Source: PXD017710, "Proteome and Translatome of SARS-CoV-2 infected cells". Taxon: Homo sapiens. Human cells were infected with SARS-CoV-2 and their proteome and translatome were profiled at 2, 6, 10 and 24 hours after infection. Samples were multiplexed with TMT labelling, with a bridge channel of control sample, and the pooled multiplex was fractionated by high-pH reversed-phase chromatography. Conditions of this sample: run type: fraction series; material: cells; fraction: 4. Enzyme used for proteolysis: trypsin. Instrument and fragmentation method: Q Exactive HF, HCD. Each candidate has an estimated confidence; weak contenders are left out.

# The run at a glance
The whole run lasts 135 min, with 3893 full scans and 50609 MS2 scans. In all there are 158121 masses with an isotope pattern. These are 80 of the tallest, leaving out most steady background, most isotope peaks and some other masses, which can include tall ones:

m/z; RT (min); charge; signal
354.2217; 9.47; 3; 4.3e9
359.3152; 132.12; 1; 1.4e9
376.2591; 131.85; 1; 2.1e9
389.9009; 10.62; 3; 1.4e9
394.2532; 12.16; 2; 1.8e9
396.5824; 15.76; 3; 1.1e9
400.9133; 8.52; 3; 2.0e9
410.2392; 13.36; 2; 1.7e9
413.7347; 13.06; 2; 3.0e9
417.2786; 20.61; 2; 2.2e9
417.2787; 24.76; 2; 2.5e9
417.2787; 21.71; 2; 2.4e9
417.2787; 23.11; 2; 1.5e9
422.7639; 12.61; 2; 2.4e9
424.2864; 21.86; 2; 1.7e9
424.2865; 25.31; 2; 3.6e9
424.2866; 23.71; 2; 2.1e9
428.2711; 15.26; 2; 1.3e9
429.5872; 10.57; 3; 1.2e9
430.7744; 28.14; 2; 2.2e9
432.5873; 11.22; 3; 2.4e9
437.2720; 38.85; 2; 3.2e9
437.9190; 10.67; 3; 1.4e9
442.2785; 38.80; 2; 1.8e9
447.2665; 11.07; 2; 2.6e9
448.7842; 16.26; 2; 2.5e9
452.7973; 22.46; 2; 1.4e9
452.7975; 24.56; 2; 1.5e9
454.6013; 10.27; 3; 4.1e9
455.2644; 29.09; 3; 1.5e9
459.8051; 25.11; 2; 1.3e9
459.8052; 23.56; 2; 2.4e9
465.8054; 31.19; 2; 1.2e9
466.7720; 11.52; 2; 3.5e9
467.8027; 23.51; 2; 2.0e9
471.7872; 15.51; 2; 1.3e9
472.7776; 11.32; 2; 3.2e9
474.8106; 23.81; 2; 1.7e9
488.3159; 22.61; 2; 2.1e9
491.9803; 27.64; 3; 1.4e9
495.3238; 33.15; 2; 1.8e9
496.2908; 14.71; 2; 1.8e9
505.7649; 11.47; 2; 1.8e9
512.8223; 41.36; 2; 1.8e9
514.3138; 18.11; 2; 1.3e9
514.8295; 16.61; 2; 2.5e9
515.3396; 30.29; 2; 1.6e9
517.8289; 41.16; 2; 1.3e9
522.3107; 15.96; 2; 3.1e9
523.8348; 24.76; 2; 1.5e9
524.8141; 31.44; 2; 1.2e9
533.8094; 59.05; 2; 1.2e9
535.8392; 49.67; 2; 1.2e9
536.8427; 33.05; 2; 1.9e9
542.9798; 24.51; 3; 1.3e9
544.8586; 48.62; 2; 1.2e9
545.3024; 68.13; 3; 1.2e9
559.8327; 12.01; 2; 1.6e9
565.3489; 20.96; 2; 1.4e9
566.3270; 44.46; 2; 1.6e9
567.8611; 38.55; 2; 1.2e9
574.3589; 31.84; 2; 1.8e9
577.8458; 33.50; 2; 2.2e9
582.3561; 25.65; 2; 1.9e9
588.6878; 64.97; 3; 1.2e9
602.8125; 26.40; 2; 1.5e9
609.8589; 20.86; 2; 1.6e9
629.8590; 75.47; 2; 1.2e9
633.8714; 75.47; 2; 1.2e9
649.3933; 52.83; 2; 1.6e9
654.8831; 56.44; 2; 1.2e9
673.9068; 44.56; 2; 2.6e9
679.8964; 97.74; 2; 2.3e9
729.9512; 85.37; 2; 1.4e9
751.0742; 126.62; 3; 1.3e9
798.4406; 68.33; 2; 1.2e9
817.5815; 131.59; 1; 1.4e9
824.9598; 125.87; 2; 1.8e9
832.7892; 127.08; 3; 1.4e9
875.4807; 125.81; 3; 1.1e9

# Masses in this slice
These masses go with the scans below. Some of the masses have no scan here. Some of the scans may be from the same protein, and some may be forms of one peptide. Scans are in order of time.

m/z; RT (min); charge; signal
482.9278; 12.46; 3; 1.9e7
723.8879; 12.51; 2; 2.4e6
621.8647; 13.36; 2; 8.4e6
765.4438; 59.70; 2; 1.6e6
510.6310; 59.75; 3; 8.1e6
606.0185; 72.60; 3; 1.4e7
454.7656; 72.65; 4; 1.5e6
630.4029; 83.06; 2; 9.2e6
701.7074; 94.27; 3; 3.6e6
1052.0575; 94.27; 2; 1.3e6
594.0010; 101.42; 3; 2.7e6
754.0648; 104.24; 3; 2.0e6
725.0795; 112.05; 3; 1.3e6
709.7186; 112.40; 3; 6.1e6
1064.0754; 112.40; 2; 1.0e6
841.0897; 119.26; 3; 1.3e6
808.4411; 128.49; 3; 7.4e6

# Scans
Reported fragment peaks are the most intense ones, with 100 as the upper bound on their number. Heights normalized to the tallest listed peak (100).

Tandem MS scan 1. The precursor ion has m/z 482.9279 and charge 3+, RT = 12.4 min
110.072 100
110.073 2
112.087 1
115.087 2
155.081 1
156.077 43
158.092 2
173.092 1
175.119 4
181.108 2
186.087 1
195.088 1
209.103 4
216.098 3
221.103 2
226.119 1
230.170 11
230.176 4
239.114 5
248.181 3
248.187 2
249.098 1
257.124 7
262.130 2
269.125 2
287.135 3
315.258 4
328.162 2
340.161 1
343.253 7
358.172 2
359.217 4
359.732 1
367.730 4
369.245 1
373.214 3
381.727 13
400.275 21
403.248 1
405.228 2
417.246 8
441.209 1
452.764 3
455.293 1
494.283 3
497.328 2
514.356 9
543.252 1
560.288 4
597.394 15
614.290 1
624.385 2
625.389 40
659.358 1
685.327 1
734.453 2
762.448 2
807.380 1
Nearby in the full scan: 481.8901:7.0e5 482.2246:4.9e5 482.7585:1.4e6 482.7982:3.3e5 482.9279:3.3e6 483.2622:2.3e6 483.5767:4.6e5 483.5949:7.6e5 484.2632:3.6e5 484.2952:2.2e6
Assigned peaks:
- 156.08: y1 +H
- 257.12: y2 +T
- 328.16: y3 +A
- 543.25: y5 +TN
- 614.29: y6 +A
- 685.33: y7 +A
- 343.25: b1 +[TMT6plex]-I
- 400.28: b2 +G
- 497.33: b3 +P
- 625.39: b4 +Q
- 762.45: b5 +H
- 381.73: b5 2+
- 417.25: b6 2+ +A
- 452.76: b7 2+ +A
- 239.11: y2-H2O
- 373.21: b5-NH3 2+
- 494.28: b8-H2O 2+
- 315.26: a1
- 597.39: a4
- 734.45: a5
- 155.08: internal GP
- 158.09: internal NA-CO
- 173.09: internal AT
- 181.11: internal HA-CO
- 186.09: internal NA
- 209.10: internal HA
- 216.10: internal TN
- 226.12: internal PQ
- 269.13: internal ATN-H2O
- 287.14: internal ATN
- 358.17: internal AATN
- 110.07: imm. H
- 230.17: tag ion
Leading candidate: [TMT6plex]-IGPQHAATNATH - 0.99
From: Ras-related protein Rab-2A (RAB2A, P61019)

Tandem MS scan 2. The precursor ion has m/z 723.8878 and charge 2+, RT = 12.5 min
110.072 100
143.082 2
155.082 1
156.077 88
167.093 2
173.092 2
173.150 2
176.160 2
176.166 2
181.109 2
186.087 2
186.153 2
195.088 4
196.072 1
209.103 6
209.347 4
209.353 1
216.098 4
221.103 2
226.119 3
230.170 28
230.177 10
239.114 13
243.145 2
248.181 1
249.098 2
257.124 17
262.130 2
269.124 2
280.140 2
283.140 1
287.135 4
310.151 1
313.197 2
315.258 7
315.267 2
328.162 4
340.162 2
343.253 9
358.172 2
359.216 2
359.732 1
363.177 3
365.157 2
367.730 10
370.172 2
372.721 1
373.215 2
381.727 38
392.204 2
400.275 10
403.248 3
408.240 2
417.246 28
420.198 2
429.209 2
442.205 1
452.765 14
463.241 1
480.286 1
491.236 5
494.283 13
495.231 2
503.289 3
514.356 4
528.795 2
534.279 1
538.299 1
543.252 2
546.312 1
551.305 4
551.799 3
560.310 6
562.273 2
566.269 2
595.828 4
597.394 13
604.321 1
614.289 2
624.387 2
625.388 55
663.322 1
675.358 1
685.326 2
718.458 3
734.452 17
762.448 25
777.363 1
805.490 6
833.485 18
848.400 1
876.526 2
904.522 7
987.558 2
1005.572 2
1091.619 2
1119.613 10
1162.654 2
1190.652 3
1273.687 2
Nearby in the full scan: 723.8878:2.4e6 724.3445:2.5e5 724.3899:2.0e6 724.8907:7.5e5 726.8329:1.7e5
Same neutral mass as scan 1, at another charge and at about the same time. Recurring here: that scan's b6 2+, b7 2+, y1, y2, y3, y5, y6 and y7.
Assigned peaks:
- 156.08: y1 +H
- 257.12: y2 +T
- 328.16: y3 +A
- 442.21: y4 +N
- 543.25: y5 +T
- 614.29: y6 +A
- 685.33: y7 +A
- 343.25: b1 +[TMT6plex]-I
- 400.28: b2 +G
- 625.39: b4 +PQ
- 762.45: b5 +H
- 833.49: b6 +A
- 417.25: b6 2+
- 904.52: b7 +A
- 452.77: b7 2+
- 1005.57: b8 +T
- 503.29: b8 2+
- 1119.61: b9 +N
- 560.31: b9 2+
- 1190.65: b10 +A
- 595.83: b10 2+
- 239.11: y2-H2O
- 310.15: y3-H2O
- 408.24: b6-H2O 2+
- 987.56: b8-H2O
- 494.28: b8-H2O 2+
- 551.31: b9-H2O 2+
- 551.80: b9-NH3 2+
- 1273.69: b11-H2O
- 315.26: a1
- 597.39: a4
- 734.45: a5
- 805.49: a6
- 876.53: a7
- 1091.62: a9
- 1162.65: a10
- 143.08: internal AA
- 155.08: internal GP
- 173.09: internal AT
- 181.11: internal HA-CO
- 186.09: internal NA
- 209.10: internal HA
- 216.10: internal TN
- 226.12: internal PQ
- 269.12: internal ATN-H2O
- 280.14: internal HAA
- 283.14: internal GPQ
- 287.14: internal ATN
- 358.17: internal AATN
- 363.18: internal PQH
- 420.20: internal GPQH
- 110.07: imm. H
- 230.17: tag ion
Leading candidate: [TMT6plex]-IGPQHAATNATH - 0.99
From: Ras-related protein Rab-2A (RAB2A, P61019)

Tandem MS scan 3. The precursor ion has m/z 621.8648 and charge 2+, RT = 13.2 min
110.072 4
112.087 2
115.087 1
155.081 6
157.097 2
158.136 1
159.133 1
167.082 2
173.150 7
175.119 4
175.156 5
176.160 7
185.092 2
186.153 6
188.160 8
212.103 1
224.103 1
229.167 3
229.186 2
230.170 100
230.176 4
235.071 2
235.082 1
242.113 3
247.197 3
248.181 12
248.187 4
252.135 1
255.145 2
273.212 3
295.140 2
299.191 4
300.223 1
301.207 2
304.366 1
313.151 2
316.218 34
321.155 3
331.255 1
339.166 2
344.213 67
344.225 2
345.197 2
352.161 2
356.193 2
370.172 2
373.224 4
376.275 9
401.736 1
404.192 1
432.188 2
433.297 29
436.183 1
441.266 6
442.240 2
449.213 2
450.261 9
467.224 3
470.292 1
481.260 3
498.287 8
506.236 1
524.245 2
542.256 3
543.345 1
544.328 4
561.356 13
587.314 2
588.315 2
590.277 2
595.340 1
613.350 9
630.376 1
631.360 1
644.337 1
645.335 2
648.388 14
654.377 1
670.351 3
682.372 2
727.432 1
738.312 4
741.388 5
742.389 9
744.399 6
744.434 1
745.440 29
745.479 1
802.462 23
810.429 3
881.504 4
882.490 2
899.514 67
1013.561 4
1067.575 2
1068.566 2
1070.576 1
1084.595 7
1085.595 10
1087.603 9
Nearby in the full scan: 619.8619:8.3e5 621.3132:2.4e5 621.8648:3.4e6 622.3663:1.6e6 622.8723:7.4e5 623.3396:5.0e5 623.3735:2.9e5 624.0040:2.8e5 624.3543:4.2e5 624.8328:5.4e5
Assigned peaks:
- 376.28: y1 +K[TMT6plex]
- 433.30: y2 +G
- 561.36: y3 +Q
- 648.39: y4 +S
- 745.44: y5 +P
- 373.22: y5 2+
- 802.46: y6 +G
- 401.74: y6 2+
- 899.51: y7 +P
- 450.26: y7 2+
- 344.21: b1 +[TMT6plex]-N
- 441.27: b2 +P
- 498.29: b3 +G
- 595.34: b4 +P
- 682.37: b5 +S
- 810.43: b6 +Q
- 543.35: y3-H2O
- 544.33: y3-NH3
- 630.38: y4-H2O
- 631.36: y4-NH3
- 727.43: y5-H2O
- 881.50: y7-H2O
- 882.49: y7-NH3
- 481.26: b3-NH3
- 316.22: a1
- 470.29: a3
- 654.38: a5
- 613.35: precursor-NH3 2+
- 155.08: internal PG
- 157.10: internal PS-CO
- 167.08: internal PS-H2O
- 185.09: internal PS
- 224.10: internal GPS-H2O
- 242.11: internal GPS
- 252.14: internal PGP
- 295.14: internal PSQ-H2O
- 313.15: internal PSQ
- 339.17: internal PGPS
- 370.17: internal GPSQ
- 467.22: internal PGPSQ
- 524.25: internal PGPSQG
- 230.17: tag ion
Leading candidate: [TMT6plex]-NPGPSQGK[TMT6plex] - 0.99
From: Transcriptional regulator ATRX (ATRX, P46100)

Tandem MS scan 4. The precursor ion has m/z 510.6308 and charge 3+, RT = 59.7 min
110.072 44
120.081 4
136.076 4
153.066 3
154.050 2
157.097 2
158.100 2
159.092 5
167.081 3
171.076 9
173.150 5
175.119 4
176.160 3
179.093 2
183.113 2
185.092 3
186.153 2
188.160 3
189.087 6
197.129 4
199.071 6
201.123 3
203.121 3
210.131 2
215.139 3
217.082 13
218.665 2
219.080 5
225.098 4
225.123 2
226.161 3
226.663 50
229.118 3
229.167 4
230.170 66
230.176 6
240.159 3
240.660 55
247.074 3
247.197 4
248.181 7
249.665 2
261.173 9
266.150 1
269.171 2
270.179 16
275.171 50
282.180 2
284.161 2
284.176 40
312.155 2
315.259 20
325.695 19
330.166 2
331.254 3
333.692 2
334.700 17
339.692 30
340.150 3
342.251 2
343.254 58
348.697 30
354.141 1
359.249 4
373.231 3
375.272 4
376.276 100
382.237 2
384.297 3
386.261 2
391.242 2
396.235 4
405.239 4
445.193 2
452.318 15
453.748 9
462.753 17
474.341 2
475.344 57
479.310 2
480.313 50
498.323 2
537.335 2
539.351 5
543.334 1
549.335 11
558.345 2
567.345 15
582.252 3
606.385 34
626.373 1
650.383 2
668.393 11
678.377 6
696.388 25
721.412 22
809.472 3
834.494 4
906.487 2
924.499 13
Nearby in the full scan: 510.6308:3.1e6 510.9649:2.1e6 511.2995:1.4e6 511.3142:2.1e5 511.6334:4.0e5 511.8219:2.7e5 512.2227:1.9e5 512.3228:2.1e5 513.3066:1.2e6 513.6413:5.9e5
Assigned peaks:
- 376.28: y1 +K[TMT6plex]
- 475.34: y2 +V
- 606.39: y3 +M
- 721.41: y4 +D
- 834.49: y5 +L
- 343.25: b1 +[TMT6plex]-L
- 480.31: b2 +H
- 240.66: b2 2+
- 567.35: b3 +S
- 284.18: b3 2+
- 696.39: b4 +E
- 348.70: b4 2+
- 809.47: b5 +L
- 405.24: b5 2+
- 924.50: b6 +D
- 462.75: b6 2+
- 359.25: y1-NH3
- 549.34: b3-H2O
- 275.17: b3-H2O 2+
- 678.38: b4-H2O
- 339.69: b4-H2O 2+
- 396.24: b5-H2O 2+
- 906.49: b6-H2O
- 453.75: b6-H2O 2+
- 315.26: a1
- 452.32: a2
- 539.35: a3
- 668.39: a4
- 189.09: internal SE-CO
- 199.07: internal SE-H2O
- 201.12: internal LD-CO
- 217.08: internal SE
- 219.08: internal DM-CO
- 225.10: internal HS
- 229.12: internal LD
- 247.07: internal DM
- 312.16: internal SEL-H2O
- 330.17: internal SEL
- 354.14: internal HSE
- 445.19: internal SELD
- 110.07: imm. H
- 230.17: tag ion
Leading candidate: [TMT6plex]-LHSELDMVK[TMT6plex] - 0.99
From: TOM1-like protein 1 (TOM1L1, O75674)

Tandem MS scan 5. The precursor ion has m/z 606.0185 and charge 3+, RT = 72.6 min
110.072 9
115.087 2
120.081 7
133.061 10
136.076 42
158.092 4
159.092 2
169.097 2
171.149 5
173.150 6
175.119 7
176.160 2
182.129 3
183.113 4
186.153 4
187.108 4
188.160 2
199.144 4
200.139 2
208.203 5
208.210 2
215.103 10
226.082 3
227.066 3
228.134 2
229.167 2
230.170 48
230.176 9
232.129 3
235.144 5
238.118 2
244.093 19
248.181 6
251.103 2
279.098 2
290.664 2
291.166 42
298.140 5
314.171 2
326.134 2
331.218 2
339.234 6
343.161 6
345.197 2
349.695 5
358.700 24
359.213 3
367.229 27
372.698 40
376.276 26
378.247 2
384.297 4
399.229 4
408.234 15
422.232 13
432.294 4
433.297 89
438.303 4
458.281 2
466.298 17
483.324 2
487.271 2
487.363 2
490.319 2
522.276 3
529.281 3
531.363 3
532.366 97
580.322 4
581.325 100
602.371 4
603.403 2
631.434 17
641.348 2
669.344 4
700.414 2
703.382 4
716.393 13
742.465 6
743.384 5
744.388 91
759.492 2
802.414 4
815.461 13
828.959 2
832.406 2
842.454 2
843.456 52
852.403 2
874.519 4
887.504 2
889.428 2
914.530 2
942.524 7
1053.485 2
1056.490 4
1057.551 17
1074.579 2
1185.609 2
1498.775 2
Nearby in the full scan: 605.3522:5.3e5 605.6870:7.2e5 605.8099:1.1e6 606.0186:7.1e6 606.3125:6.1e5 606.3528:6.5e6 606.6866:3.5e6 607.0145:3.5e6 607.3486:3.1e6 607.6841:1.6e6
Assigned peaks:
- 376.28: y1 +K[TMT6plex]
- 433.30: y2 +G
- 532.37: y3 +V
- 631.43: y4 +V
- 759.49: y5 +Q
- 874.52: y6 +D
- 367.23: b1 +[TMT6plex]-H
- 466.30: b2 +V
- 581.33: b3 +D
- 291.17: b3 2+
- 744.39: b4 +Y
- 372.70: b4 2+
- 843.46: b5 +V
- 422.23: b5 2+
- 942.52: b6 +V
- 1057.55: b7 +D
- 529.28: b7 2+
- 1185.61: b8 +Q
- 742.47: y5-NH3
- 339.23: a1
- 438.30: a2
- 716.39: a4
- 815.46: a5
- 914.53: a6
- 171.15: internal VV-CO
- 187.11: internal VD-CO
- 199.14: internal VV
- 200.14: internal QV-CO
- 215.10: internal VD
- 228.13: internal QV
- 244.09: internal DQ
- 251.10: internal DY-CO
- 279.10: internal DY
- 314.17: internal VVD
- 343.16: internal VDQ
- 110.07: imm. H
- 136.08: imm. Y
- 230.17: tag ion
Leading candidate: [TMT6plex]-HVDYVVDQVVGK[TMT6plex] - 0.99
From: DNA topoisomerase 2-beta (TOP2B, Q02880)

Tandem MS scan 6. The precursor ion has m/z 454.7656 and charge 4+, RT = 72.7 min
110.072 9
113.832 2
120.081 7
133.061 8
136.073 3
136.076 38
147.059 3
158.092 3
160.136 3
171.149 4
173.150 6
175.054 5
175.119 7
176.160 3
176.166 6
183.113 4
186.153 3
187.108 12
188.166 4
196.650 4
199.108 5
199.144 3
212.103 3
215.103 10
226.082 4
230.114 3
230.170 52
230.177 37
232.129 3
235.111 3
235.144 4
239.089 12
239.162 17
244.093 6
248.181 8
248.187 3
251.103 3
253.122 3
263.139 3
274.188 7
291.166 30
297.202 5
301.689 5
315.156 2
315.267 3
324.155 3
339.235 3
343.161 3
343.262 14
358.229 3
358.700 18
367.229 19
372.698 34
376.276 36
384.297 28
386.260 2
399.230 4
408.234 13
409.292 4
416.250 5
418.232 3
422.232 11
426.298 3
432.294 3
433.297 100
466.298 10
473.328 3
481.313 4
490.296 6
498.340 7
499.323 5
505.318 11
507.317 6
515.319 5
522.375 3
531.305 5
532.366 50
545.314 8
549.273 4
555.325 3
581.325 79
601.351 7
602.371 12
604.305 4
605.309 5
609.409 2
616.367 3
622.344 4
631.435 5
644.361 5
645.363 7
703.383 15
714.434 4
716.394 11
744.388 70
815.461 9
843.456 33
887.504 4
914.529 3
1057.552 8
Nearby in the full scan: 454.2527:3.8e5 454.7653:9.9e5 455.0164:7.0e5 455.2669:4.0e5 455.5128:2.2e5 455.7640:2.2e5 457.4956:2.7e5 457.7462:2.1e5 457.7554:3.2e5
The same neutral mass as scan 5, at another charge and at about the same time. Shared peaks include scan 5's b4 2+, b5, b5 2+, b7, y1, y2, y3 and y4.
Assigned peaks:
- 376.28: y1 +K[TMT6plex]
- 433.30: y2 +G
- 532.37: y3 +V
- 631.44: y4 +V
- 367.23: b1 +[TMT6plex]-H
- 466.30: b2 +V
- 581.33: b3 +D
- 291.17: b3 2+
- 744.39: b4 +Y
- 372.70: b4 2+
- 843.46: b5 +V
- 422.23: b5 2+
- 1057.55: b7 +VD
- 339.24: a1
- 716.39: a4
- 815.46: a5
- 171.15: internal VV-CO
- 187.11: internal VD-CO
- 199.14: internal VV
- 215.10: internal VD
- 235.14: internal YV-CO
- 244.09: internal DQ
- 263.14: internal YV
- 343.16: internal VDQ
- 110.07: imm. H
- 136.08: imm. Y
- 230.17: tag ion
Leading candidate: [TMT6plex]-HVDYVVDQVVGK[TMT6plex] - 0.99
From: DNA topoisomerase 2-beta (TOP2B, Q02880)

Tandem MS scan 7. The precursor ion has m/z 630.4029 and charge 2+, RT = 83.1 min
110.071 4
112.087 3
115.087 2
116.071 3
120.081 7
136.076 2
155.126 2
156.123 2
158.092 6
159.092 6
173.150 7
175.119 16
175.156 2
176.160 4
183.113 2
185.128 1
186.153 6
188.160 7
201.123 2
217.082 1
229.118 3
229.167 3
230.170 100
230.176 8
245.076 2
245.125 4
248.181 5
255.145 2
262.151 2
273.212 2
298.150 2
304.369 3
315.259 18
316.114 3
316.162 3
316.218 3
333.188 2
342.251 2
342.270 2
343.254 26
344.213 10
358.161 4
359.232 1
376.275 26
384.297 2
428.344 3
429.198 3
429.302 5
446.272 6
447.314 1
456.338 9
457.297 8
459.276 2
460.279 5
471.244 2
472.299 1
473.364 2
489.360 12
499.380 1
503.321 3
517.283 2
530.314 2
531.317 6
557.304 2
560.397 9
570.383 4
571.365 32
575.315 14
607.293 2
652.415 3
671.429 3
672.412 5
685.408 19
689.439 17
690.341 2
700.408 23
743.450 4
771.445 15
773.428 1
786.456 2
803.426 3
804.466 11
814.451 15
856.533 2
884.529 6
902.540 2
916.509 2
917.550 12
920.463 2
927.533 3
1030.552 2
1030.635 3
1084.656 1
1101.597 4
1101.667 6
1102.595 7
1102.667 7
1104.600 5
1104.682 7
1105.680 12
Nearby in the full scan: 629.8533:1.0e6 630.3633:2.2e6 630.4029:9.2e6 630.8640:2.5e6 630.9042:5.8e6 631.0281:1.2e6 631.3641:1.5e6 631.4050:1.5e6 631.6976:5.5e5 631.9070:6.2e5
Assigned peaks:
- 376.28: y1 +K[TMT6plex]
- 489.36: y2 +L
- 560.40: y3 +A
- 689.44: y4 +E
- 804.47: y5 +D
- 917.55: y6 +L
- 459.28: y6 2+
- 343.25: b1 +[TMT6plex]-L
- 456.34: b2 +L
- 571.37: b3 +D
- 700.41: b4 +E
- 771.45: b5 +A
- 884.53: b6 +L
- 671.43: y4-H2O
- 672.41: y4-NH3
- 786.46: y5-H2O
- 315.26: a1
- 428.34: a2
- 743.45: a5
- 856.53: a6
- 316.11: internal DEA
- 358.16: internal LDE
- 429.20: internal LDEA
- 230.17: tag ion
Leading candidate: [TMT6plex]-LLDEALK[TMT6plex] - 0.95
From: Sarcoplasmic/endoplasmic reticulum calcium ATPase 3 (ATP2A3, Q93084) (or a close relative)

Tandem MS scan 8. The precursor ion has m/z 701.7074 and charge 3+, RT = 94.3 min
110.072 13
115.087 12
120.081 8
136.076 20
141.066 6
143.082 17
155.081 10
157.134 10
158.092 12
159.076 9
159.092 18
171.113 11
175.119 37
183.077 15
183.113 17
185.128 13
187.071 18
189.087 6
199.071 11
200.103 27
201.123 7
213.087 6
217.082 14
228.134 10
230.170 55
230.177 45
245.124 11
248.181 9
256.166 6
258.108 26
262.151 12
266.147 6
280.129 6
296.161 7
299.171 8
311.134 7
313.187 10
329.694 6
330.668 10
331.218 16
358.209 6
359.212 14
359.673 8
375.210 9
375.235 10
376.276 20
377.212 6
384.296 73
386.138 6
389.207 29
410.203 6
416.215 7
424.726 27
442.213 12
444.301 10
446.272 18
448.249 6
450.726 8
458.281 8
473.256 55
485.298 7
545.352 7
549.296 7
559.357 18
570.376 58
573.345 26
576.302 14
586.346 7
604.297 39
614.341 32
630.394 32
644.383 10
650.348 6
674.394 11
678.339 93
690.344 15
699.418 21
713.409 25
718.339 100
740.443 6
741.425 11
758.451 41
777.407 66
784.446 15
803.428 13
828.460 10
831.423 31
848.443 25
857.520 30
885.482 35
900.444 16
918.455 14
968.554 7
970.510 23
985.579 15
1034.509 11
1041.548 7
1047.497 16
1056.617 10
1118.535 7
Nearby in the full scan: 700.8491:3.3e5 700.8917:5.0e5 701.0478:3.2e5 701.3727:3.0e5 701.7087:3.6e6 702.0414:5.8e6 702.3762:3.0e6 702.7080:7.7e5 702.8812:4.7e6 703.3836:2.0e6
Assigned peaks:
- 175.12: y1 +R
- 262.15: y2 +S
- 375.24: y3 +L
- 446.27: y4 +A
- 559.36: y5 +L
- 630.39: y6 +A
- 758.45: y7 +Q
- 857.52: y8 +V
- 985.58: y9 +Q
- 1056.62: y10 +A
- 359.21: b1 +[TMT6plex]-E
- 473.26: b2 +N
- 604.30: b3 +M
- 718.34: b4 +N
- 831.42: b5 +L
- 918.46: b6 +S
- 1047.50: b7 +E
- 1118.54: b8 +A
- 158.09: y1-NH3
- 245.12: y2-NH3
- 358.21: y3-NH3
- 740.44: y7-H2O
- 741.43: y7-NH3
- 968.55: y9-NH3
- 900.44: b6-H2O
- 331.22: a1
- 576.30: a3
- 690.34: a4
- 803.43: a5
- 256.17: internal ALA
- 299.17: internal AQV
- 313.19: internal QAL
- 230.17: tag ion
Leading candidate: [TMT6plex]-ENMNLSEAQVQALALSR - 0.99
From: Transcriptional regulator ATRX (ATRX, P46100)

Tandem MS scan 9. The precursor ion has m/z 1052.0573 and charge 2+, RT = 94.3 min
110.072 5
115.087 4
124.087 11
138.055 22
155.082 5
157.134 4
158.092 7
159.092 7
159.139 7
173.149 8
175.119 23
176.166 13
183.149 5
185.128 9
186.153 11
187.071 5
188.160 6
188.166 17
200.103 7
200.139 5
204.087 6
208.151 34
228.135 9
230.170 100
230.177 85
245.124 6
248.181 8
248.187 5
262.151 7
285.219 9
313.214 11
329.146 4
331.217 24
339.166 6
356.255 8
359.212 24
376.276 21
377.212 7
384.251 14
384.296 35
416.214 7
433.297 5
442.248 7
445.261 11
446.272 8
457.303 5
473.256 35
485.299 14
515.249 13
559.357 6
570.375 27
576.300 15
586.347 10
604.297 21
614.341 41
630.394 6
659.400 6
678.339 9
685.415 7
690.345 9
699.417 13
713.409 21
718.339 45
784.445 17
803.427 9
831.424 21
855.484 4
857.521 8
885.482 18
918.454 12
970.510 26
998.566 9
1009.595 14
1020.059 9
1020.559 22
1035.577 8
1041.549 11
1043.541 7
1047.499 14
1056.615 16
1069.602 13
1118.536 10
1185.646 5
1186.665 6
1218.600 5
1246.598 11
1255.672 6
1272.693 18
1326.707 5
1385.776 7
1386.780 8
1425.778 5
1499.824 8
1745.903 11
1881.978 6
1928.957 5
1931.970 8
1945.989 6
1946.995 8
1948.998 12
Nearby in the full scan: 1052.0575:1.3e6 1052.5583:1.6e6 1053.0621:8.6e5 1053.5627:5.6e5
Same neutral mass as scan 8, at another charge and at about the same time. Shared peaks include that scan's b8, y1, y2, y4, y5, y6, y8 and y10.
Assigned peaks:
- 175.12: y1 +R
- 262.15: y2 +S
- 446.27: y4 +AL
- 559.36: y5 +L
- 630.39: y6 +A
- 857.52: y8 +VQ
- 1056.62: y10 +AQ
- 1272.69: y12 +SE
- 1385.78: y13 +L
- 1499.82: y14 +N
- 359.21: b1 +[TMT6plex]-E
- 473.26: b2 +N
- 604.30: b3 +M
- 718.34: b4 +N
- 831.42: b5 +L
- 918.45: b6 +S
- 1047.50: b7 +E
- 1118.54: b8 +A
- 1246.60: b9 +Q
- 158.09: y1-NH3
- 245.12: y2-NH3
- 1255.67: y12-NH3
- 331.22: a1
- 445.26: a2
- 576.30: a3
- 690.35: a4
- 803.43: a5
- 1218.60: a9
- 1043.54: precursor-NH3 2+
- 329.15: internal EAQ
- 230.17: tag ion
- 1386.78: y13 isotope
Leading candidate: [TMT6plex]-ENMNLSEAQVQALALSR - 0.99
From: Transcriptional regulator ATRX (ATRX, P46100)

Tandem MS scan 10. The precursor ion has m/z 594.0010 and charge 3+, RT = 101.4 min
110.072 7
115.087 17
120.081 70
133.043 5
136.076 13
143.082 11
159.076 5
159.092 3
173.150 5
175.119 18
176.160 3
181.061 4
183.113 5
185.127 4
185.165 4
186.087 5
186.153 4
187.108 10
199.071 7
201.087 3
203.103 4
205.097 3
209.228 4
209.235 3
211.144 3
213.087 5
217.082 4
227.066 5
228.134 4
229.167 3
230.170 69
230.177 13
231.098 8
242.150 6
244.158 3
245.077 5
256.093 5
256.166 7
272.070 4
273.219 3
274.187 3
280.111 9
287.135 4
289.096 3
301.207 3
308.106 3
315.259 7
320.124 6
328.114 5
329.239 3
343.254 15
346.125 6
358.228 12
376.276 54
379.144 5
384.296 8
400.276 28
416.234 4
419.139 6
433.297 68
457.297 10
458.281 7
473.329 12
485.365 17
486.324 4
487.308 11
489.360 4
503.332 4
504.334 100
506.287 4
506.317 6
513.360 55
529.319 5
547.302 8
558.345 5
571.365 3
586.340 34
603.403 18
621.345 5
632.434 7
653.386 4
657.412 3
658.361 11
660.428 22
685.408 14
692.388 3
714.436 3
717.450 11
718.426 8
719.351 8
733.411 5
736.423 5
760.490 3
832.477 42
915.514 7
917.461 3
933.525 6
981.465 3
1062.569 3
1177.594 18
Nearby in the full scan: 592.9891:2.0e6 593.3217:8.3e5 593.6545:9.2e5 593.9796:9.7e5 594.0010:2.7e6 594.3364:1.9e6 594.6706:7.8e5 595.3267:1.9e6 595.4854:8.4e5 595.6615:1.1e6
Assigned peaks:
- 376.28: y1 +K[TMT6plex]
- 433.30: y2 +G
- 504.33: y3 +A
- 603.40: y4 +V
- 718.43: y5 +D
- 343.25: b1 +[TMT6plex]-L
- 400.28: b2 +G
- 513.36: b3 +I
- 660.43: b4 +F
- 717.45: b5 +G
- 832.48: b6 +D
- 933.53: b7 +T
- 1062.57: b8 +E
- 1177.59: b9 +D
- 486.32: y3-H2O
- 487.31: y3-NH3
- 244.16: y3-NH3 2+
- 915.51: b7-H2O
- 315.26: a1
- 485.37: a3
- 632.43: a4
- 199.07: internal DT-H2O
- 203.10: internal TE-CO
- 205.10: internal FG
- 213.09: internal TE-H2O
- 217.08: internal DT
- 227.07: internal ED-H2O
- 228.13: internal VAG
- 231.10: internal TE
- 245.08: internal ED
- 320.12: internal FGD
- 328.11: internal DTE-H2O
- 346.13: internal DTE
- 120.08: imm. F
- 230.17: tag ion
Leading candidate: [TMT6plex]-LGIFGDTEDVAGK[TMT6plex] - 0.99
From: Sarcoplasmic/endoplasmic reticulum calcium ATPase 3 (ATP2A3, Q93084)

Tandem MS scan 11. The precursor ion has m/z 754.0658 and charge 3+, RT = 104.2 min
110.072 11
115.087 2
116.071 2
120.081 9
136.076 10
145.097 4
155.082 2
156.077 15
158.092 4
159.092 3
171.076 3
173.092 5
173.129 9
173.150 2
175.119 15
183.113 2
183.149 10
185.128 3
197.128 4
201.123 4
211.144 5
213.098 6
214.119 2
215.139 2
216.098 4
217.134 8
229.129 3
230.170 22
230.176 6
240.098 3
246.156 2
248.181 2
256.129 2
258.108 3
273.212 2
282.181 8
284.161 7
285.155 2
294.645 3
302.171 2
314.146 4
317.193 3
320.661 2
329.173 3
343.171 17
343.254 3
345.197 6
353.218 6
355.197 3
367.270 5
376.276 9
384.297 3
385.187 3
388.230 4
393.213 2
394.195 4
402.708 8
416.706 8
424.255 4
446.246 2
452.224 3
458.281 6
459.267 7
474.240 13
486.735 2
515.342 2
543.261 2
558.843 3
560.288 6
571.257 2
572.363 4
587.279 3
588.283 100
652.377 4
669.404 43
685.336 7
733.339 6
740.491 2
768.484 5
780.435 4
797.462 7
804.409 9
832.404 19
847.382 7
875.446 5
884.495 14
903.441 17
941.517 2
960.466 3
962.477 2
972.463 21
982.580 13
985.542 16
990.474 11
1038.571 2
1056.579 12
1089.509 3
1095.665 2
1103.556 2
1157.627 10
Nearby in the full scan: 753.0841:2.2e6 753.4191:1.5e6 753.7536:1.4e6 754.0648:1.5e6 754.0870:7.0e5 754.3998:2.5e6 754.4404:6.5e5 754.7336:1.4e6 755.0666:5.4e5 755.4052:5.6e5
Assigned peaks:
- 175.12: y1 +R
- 246.16: y2 +A
- 317.19: y3 +A
- 388.23: y4 +A
- 459.27: y5 +A
- 669.40: y7 +PI
- 797.46: y8 +Q
- 884.50: y9 +S
- 985.54: y10 +T
- 1056.58: y11 +A
- 1157.63: y12 +T
- 345.20: b1 +[TMT6plex]-D
- 474.24: b2 +E
- 588.28: b3 +N
- 685.34: b4 +P
- 832.40: b5 +F
- 903.44: b6 +A
- 990.47: b7 +S
- 1103.56: b8 +L
- 158.09: y1-NH3
- 229.13: y2-NH3
- 652.38: y7-NH3
- 780.44: y8-NH3
- 1038.57: y11-H2O
- 571.26: b3-NH3
- 972.46: b7-H2O
- 446.25: a2
- 560.29: a3
- 804.41: a5
- 875.45: a6
- 962.48: a7
- 145.10: internal TA-CO
- 155.08: internal TA-H2O
- 173.09: internal TA
- 173.13: internal SL-CO
- 183.11: internal SL-H2O
- 183.15: internal PI-CO
- 185.13: internal IA
- 197.13: internal LT-H2O
- 201.12: internal SL
- 211.14: internal PI
- 214.12: internal AAA
- 215.14: internal LT
- 216.10: internal SQ
- 282.18: internal PIA
- 284.16: internal SLT-H2O
- 285.16: internal AAAA
- 302.17: internal SLT
- 353.22: internal PIAA
- 424.26: internal PIAAA
- 120.08: imm. F
- 230.17: tag ion
Leading candidate: [TMT6plex]-DENPFASLTATSQPIAAAAR - 0.99
From: Ubiquitin conjugation factor E4 B (UBE4B, O95155)

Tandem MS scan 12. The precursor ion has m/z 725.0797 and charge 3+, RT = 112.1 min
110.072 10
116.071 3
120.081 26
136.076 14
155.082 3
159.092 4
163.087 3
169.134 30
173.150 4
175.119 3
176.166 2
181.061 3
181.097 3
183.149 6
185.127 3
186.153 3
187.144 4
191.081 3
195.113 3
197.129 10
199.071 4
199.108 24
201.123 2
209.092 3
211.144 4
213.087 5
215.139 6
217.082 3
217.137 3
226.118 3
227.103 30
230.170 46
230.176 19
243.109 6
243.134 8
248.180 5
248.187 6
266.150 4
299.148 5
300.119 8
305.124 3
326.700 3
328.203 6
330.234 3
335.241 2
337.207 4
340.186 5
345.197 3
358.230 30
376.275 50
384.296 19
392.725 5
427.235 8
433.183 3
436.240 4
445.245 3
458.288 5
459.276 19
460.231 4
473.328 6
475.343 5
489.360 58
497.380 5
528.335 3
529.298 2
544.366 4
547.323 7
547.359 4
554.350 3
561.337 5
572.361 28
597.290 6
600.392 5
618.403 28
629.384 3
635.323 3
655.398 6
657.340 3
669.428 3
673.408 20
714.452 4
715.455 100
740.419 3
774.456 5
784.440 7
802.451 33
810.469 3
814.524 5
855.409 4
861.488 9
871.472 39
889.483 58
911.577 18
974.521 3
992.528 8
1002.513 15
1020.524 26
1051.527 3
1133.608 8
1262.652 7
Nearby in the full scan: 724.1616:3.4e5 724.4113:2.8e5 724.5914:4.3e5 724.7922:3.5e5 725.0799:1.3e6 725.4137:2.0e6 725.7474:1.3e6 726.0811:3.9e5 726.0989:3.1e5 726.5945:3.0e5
Assigned peaks:
- 376.28: y1 +K[TMT6plex]
- 489.36: y2 +L
- 618.40: y3 +E
- 715.46: y4 +P
- 814.52: y5 +V
- 911.58: y6 +P
- 358.23: b1 +[TMT6plex]-Q
- 459.28: b2 +T
- 572.36: b3 +L
- 673.41: b4 +T
- 802.45: b5 +E
- 889.48: b6 +S
- 1020.52: b7 +M
- 1133.61: b8 +L
- 1262.65: b9 +E
- 600.39: y3-H2O
- 554.35: b3-H2O
- 655.40: b4-H2O
- 784.44: b5-H2O
- 871.47: b6-H2O
- 1002.51: b7-H2O
- 330.23: a1
- 544.37: a3
- 774.46: a5
- 861.49: a6
- 992.53: a7
- 169.13: internal PV-CO
- 187.14: internal TL-CO
- 197.13: internal PV
- 199.07: internal ES-H2O
- 199.11: internal EP-CO
- 209.09: internal EP-H2O
- 215.14: internal TL
- 217.08: internal ES
- 227.10: internal EP
- 243.13: internal LE
- 340.19: internal LEP
- 230.17: tag ion
Leading candidate: [TMT6plex]-QTLTESMLEPVPELK[TMT6plex] - 0.99
From: Ubiquitin conjugation factor E4 B (UBE4B, O95155)

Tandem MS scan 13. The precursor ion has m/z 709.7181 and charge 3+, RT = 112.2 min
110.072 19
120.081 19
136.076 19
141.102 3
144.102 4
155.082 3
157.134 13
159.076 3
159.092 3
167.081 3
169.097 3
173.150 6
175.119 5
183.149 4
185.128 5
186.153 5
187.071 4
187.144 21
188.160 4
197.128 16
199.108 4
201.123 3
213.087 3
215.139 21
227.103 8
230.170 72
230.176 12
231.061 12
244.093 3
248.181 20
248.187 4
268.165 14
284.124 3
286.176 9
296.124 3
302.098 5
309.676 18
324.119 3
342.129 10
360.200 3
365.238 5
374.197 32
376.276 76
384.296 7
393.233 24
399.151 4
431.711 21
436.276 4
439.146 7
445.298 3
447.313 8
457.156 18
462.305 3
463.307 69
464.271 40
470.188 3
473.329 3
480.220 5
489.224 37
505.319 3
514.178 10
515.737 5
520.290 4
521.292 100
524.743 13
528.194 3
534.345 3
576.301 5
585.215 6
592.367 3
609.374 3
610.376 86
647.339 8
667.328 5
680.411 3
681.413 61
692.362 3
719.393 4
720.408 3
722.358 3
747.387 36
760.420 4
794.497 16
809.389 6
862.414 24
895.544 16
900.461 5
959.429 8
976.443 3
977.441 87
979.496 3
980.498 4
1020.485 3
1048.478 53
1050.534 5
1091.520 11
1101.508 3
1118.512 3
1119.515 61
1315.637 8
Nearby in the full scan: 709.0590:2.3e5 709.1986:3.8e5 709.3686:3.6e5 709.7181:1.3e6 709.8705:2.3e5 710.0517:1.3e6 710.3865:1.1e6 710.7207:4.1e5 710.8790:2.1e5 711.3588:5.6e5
Assigned peaks:
- 376.28: y1 +K[TMT6plex]
- 463.31: y2 +S
- 610.38: y3 +F
- 681.41: y4 +A
- 794.50: y5 +L
- 895.54: y6 +T
- 393.23: b1 +[TMT6plex]-Y
- 464.27: b2 +A
- 521.29: b3 +G
- 747.39: b5 +PE
- 862.41: b6 +D
- 977.44: b7 +D
- 1048.48: b8 +A
- 1119.52: b9 +A
- 445.30: y2-H2O
- 592.37: y3-H2O
- 959.43: b7-H2O
- 1101.51: b9-H2O
- 1315.64: b11-H2O
- 365.24: a1
- 436.28: a2
- 719.39: a5
- 1020.49: a8
- 1091.52: a9
- 155.08: internal GP
- 157.13: internal AI-CO
- 159.08: internal DA-CO
- 185.13: internal AI
- 187.07: internal DA
- 187.14: internal IT-CO
- 197.13: internal IT-H2O
- 199.11: internal PE-CO
- 215.14: internal IT
- 227.10: internal PE
- 231.06: internal DD
- 268.17: internal AIT-H2O
- 284.12: internal GPE
- 286.18: internal AIT
- 302.10: internal DDA
- 324.12: internal PED-H2O
- 342.13: internal PED
- 399.15: internal GPED
- 457.16: internal PEDD
- 528.19: internal PEDDA
- 120.08: imm. F
- 136.08: imm. Y
- 230.17: tag ion
Leading candidate: [TMT6plex]-YAGPEDDAAITLAFSK[TMT6plex] - 0.99
From: DNA topoisomerase 2-beta (TOP2B, Q02880)
Likely interfering peptide: [TMT6plex]-EYAESIGAIVVETSAK[TMT6plex]/3 at m/z 709.07, with y2 447.31, y3 534.35, b4 722.36, b5 809.39, b7 979.50, b8 1050.53

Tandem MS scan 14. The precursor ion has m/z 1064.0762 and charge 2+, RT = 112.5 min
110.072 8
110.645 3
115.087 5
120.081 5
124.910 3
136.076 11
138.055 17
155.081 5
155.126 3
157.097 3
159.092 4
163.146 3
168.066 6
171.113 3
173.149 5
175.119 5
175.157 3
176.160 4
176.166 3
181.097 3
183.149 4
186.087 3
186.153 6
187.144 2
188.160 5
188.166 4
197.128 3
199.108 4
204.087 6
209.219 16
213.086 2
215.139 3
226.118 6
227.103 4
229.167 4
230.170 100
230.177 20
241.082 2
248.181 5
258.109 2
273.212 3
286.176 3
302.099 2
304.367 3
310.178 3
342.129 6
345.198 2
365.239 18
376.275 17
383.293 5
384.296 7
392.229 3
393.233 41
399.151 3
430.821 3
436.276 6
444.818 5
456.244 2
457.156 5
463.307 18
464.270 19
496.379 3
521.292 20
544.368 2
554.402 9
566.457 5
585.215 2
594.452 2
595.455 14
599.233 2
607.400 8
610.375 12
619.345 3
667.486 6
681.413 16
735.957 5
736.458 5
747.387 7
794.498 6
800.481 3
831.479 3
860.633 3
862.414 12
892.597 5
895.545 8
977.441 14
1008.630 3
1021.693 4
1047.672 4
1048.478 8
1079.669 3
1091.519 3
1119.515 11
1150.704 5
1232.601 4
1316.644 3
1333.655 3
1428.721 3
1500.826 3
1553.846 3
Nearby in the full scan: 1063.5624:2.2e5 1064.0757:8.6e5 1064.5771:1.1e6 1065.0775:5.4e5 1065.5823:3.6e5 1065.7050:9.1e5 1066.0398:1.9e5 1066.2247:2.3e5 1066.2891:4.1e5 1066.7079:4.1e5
The same neutral mass as scan 13, in a different charge state and at about the same time. Shared peaks include that scan's b8, b9, y1, y2, y3, y4, y5 and y6.
Assigned peaks:
- 376.28: y1 +K[TMT6plex]
- 463.31: y2 +S
- 610.38: y3 +F
- 681.41: y4 +A
- 794.50: y5 +L
- 895.55: y6 +T
- 1008.63: y7 +I
- 1079.67: y8 +A
- 1150.70: y9 +A
- 393.23: b1 +[TMT6plex]-Y
- 464.27: b2 +A
- 521.29: b3 +G
- 747.39: b5 +PE
- 862.41: b6 +D
- 977.44: b7 +D
- 1048.48: b8 +A
- 1119.52: b9 +A
- 1232.60: b10 +I
- 1333.66: b11 +T
- 1428.72: b12-H2O
- 365.24: a1
- 436.28: a2
- 1091.52: a9
- 226.12: internal AGP
- 258.11: internal DAA
- 286.18: internal AIT
- 302.10: internal DDA
- 342.13: internal PED
- 399.15: internal GPED
- 457.16: internal PEDD
- 599.23: internal PEDDAA
- 120.08: imm. F
- 136.08: imm. Y
- 230.17: tag ion
Leading candidate: [TMT6plex]-YAGPEDDAAITLAFSK[TMT6plex] - 0.99
From: DNA topoisomerase 2-beta (TOP2B, Q02880)

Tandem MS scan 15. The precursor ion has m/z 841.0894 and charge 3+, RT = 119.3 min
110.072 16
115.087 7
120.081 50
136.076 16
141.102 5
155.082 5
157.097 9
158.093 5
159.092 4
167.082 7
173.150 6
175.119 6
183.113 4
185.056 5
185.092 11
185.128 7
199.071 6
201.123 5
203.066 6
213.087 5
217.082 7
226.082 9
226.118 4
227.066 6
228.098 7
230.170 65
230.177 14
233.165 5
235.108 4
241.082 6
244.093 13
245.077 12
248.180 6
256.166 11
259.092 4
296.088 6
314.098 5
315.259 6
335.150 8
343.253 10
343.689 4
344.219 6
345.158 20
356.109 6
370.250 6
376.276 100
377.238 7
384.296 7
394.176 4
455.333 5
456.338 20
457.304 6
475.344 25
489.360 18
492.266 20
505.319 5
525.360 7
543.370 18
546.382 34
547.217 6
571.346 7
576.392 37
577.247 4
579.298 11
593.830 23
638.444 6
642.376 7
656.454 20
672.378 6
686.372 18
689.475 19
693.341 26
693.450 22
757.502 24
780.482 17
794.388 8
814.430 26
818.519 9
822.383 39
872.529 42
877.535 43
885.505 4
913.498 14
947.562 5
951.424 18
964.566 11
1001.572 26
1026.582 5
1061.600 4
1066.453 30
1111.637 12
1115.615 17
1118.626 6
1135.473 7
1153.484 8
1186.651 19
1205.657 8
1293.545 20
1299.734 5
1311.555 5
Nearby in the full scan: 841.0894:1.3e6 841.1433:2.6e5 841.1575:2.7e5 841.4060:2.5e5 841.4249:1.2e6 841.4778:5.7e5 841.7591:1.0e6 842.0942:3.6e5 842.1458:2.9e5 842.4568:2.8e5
Assigned peaks:
- 376.28: y1 +K[TMT6plex]
- 489.36: y2 +L
- 546.38: y3 +G
- 693.45: y4 +F
- 780.48: y5 +S
- 877.54: y6 +P
- 964.57: y7 +S
- 1111.64: y8 +F
- 377.24: b1 +[TMT6plex]-F
- 492.27: b2 +D
- 579.30: b3 +S
- 693.34: b4 +N
- 822.38: b5 +E
- 951.42: b6 +E
- 1066.45: b7 +D
- 1153.48: b8 +S
- 1311.56: b10 +AS
- 1135.47: b8-H2O
- 1293.55: b10-H2O
- 794.39: a5
- 120.08: imm. F
- 230.17: tag ion
Leading candidate: [TMT6plex]-FDSNEEDSASVFSPSFGLK[TMT6plex] - 0.99
From: DNA topoisomerase 2-beta (TOP2B, Q02880)

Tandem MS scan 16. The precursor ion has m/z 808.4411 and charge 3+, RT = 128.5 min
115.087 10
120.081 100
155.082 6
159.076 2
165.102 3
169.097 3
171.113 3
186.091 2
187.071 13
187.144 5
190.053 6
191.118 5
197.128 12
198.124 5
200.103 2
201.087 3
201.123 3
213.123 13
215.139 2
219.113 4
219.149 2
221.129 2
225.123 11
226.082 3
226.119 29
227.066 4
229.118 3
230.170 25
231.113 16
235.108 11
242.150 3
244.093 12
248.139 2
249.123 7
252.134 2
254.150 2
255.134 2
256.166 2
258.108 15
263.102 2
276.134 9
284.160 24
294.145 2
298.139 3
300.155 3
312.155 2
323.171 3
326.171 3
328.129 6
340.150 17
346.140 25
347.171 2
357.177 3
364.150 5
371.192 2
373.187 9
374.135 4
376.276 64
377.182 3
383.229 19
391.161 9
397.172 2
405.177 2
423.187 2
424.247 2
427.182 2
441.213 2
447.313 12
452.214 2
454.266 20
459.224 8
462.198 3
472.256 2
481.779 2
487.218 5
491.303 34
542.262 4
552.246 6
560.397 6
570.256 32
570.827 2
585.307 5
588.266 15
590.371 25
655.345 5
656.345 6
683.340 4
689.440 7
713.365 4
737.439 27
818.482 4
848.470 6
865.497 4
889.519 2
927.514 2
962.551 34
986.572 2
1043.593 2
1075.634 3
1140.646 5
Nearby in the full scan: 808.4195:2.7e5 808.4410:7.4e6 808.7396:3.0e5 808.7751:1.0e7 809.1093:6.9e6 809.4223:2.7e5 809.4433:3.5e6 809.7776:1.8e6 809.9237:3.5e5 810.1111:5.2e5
Assigned peaks:
- 376.28: y1 +K[TMT6plex]
- 447.31: y2 +A
- 560.40: y3 +L
- 689.44: y4 +E
- 818.48: y5 +E
- 889.52: y6 +A
- 986.57: y7 +P
- 1043.59: y8 +G
- 1140.65: y9 +P
- 570.83: y9 2+
- 213.12: b2 +[Acetyl]-AV
- 284.16: b3 +A
- 383.23: b4 +V
- 454.27: b5 +A
- 585.31: b6 +M
- 656.35: b7 +A
- 713.37: b8 +G
- 256.17: a3
- 200.10: internal AGA
- 226.12: internal GPA
- 242.15: internal AVA
- 252.13: internal PGP
- 298.14: internal PAE
- 323.17: internal PGPA
- 427.18: internal PAEE
- 452.21: internal PGPAE
- 230.17: tag ion
Leading candidate: [Acetyl]-AVAVAMAGALIGSEPGPAEELAK[TMT6plex] - 0.99
From: ATP-dependent RNA helicase DHX8 (DHX8, Q14562)

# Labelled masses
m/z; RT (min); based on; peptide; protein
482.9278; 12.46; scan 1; [TMT6plex]-IGPQHAATNATH; RAB2A
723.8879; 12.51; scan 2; [TMT6plex]-IGPQHAATNATH; RAB2A
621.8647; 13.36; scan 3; [TMT6plex]-NPGPSQGK[TMT6plex]; ATRX
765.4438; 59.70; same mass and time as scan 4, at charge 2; [TMT6plex]-LHSELDMVK[TMT6plex]; TOM1L1
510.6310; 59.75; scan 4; [TMT6plex]-LHSELDMVK[TMT6plex]; TOM1L1
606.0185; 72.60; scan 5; [TMT6plex]-HVDYVVDQVVGK[TMT6plex]; TOP2B
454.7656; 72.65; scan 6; [TMT6plex]-HVDYVVDQVVGK[TMT6plex]; TOP2B
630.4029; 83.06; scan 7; [TMT6plex]-LLDEALK[TMT6plex]; ATP2A3 (or a close relative)
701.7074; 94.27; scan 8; [TMT6plex]-ENMNLSEAQVQALALSR; ATRX
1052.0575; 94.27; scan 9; [TMT6plex]-ENMNLSEAQVQALALSR; ATRX
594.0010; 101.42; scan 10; [TMT6plex]-LGIFGDTEDVAGK[TMT6plex]; ATP2A3
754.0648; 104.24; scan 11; [TMT6plex]-DENPFASLTATSQPIAAAAR; UBE4B
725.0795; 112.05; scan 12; [TMT6plex]-QTLTESMLEPVPELK[TMT6plex]; UBE4B
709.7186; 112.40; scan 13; [TMT6plex]-YAGPEDDAAITLAFSK[TMT6plex]; TOP2B
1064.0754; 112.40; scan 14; [TMT6plex]-YAGPEDDAAITLAFSK[TMT6plex]; TOP2B
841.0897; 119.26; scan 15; [TMT6plex]-FDSNEEDSASVFSPSFGLK[TMT6plex]; TOP2B
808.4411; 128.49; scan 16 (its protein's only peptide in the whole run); [Acetyl]-AVAVAMAGALIGSEPGPAEELAK[TMT6plex]; DHX8 (rests on one peptide)

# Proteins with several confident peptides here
- Scans 3, 8 and 9: 2 peptides of Transcriptional regulator ATRX (ATRX, P46100). These scans cover residues 2360-2376 and 2483-2490 of its 2492 residues.
- Scans 5, 6, 13, 14 and 15: 3 peptides of DNA topoisomerase 2-beta (TOP2B, Q02880). These scans cover residues 346-357, 661-676 and 1464-1482 of its 1626 residues.
- Scans 7 and 10: 2 peptides of Sarcoplasmic/endoplasmic reticulum calcium ATPase 3 (ATP2A3, Q93084). These scans cover residues 639-651 and 979-985 of its 999 residues. 1 of the peptides could also come from a close relative.
- Scans 11 and 12: 2 peptides of Ubiquitin conjugation factor E4 B (UBE4B, O95155). These scans cover residues 218-237 and 1273-1287 of its 1302 residues.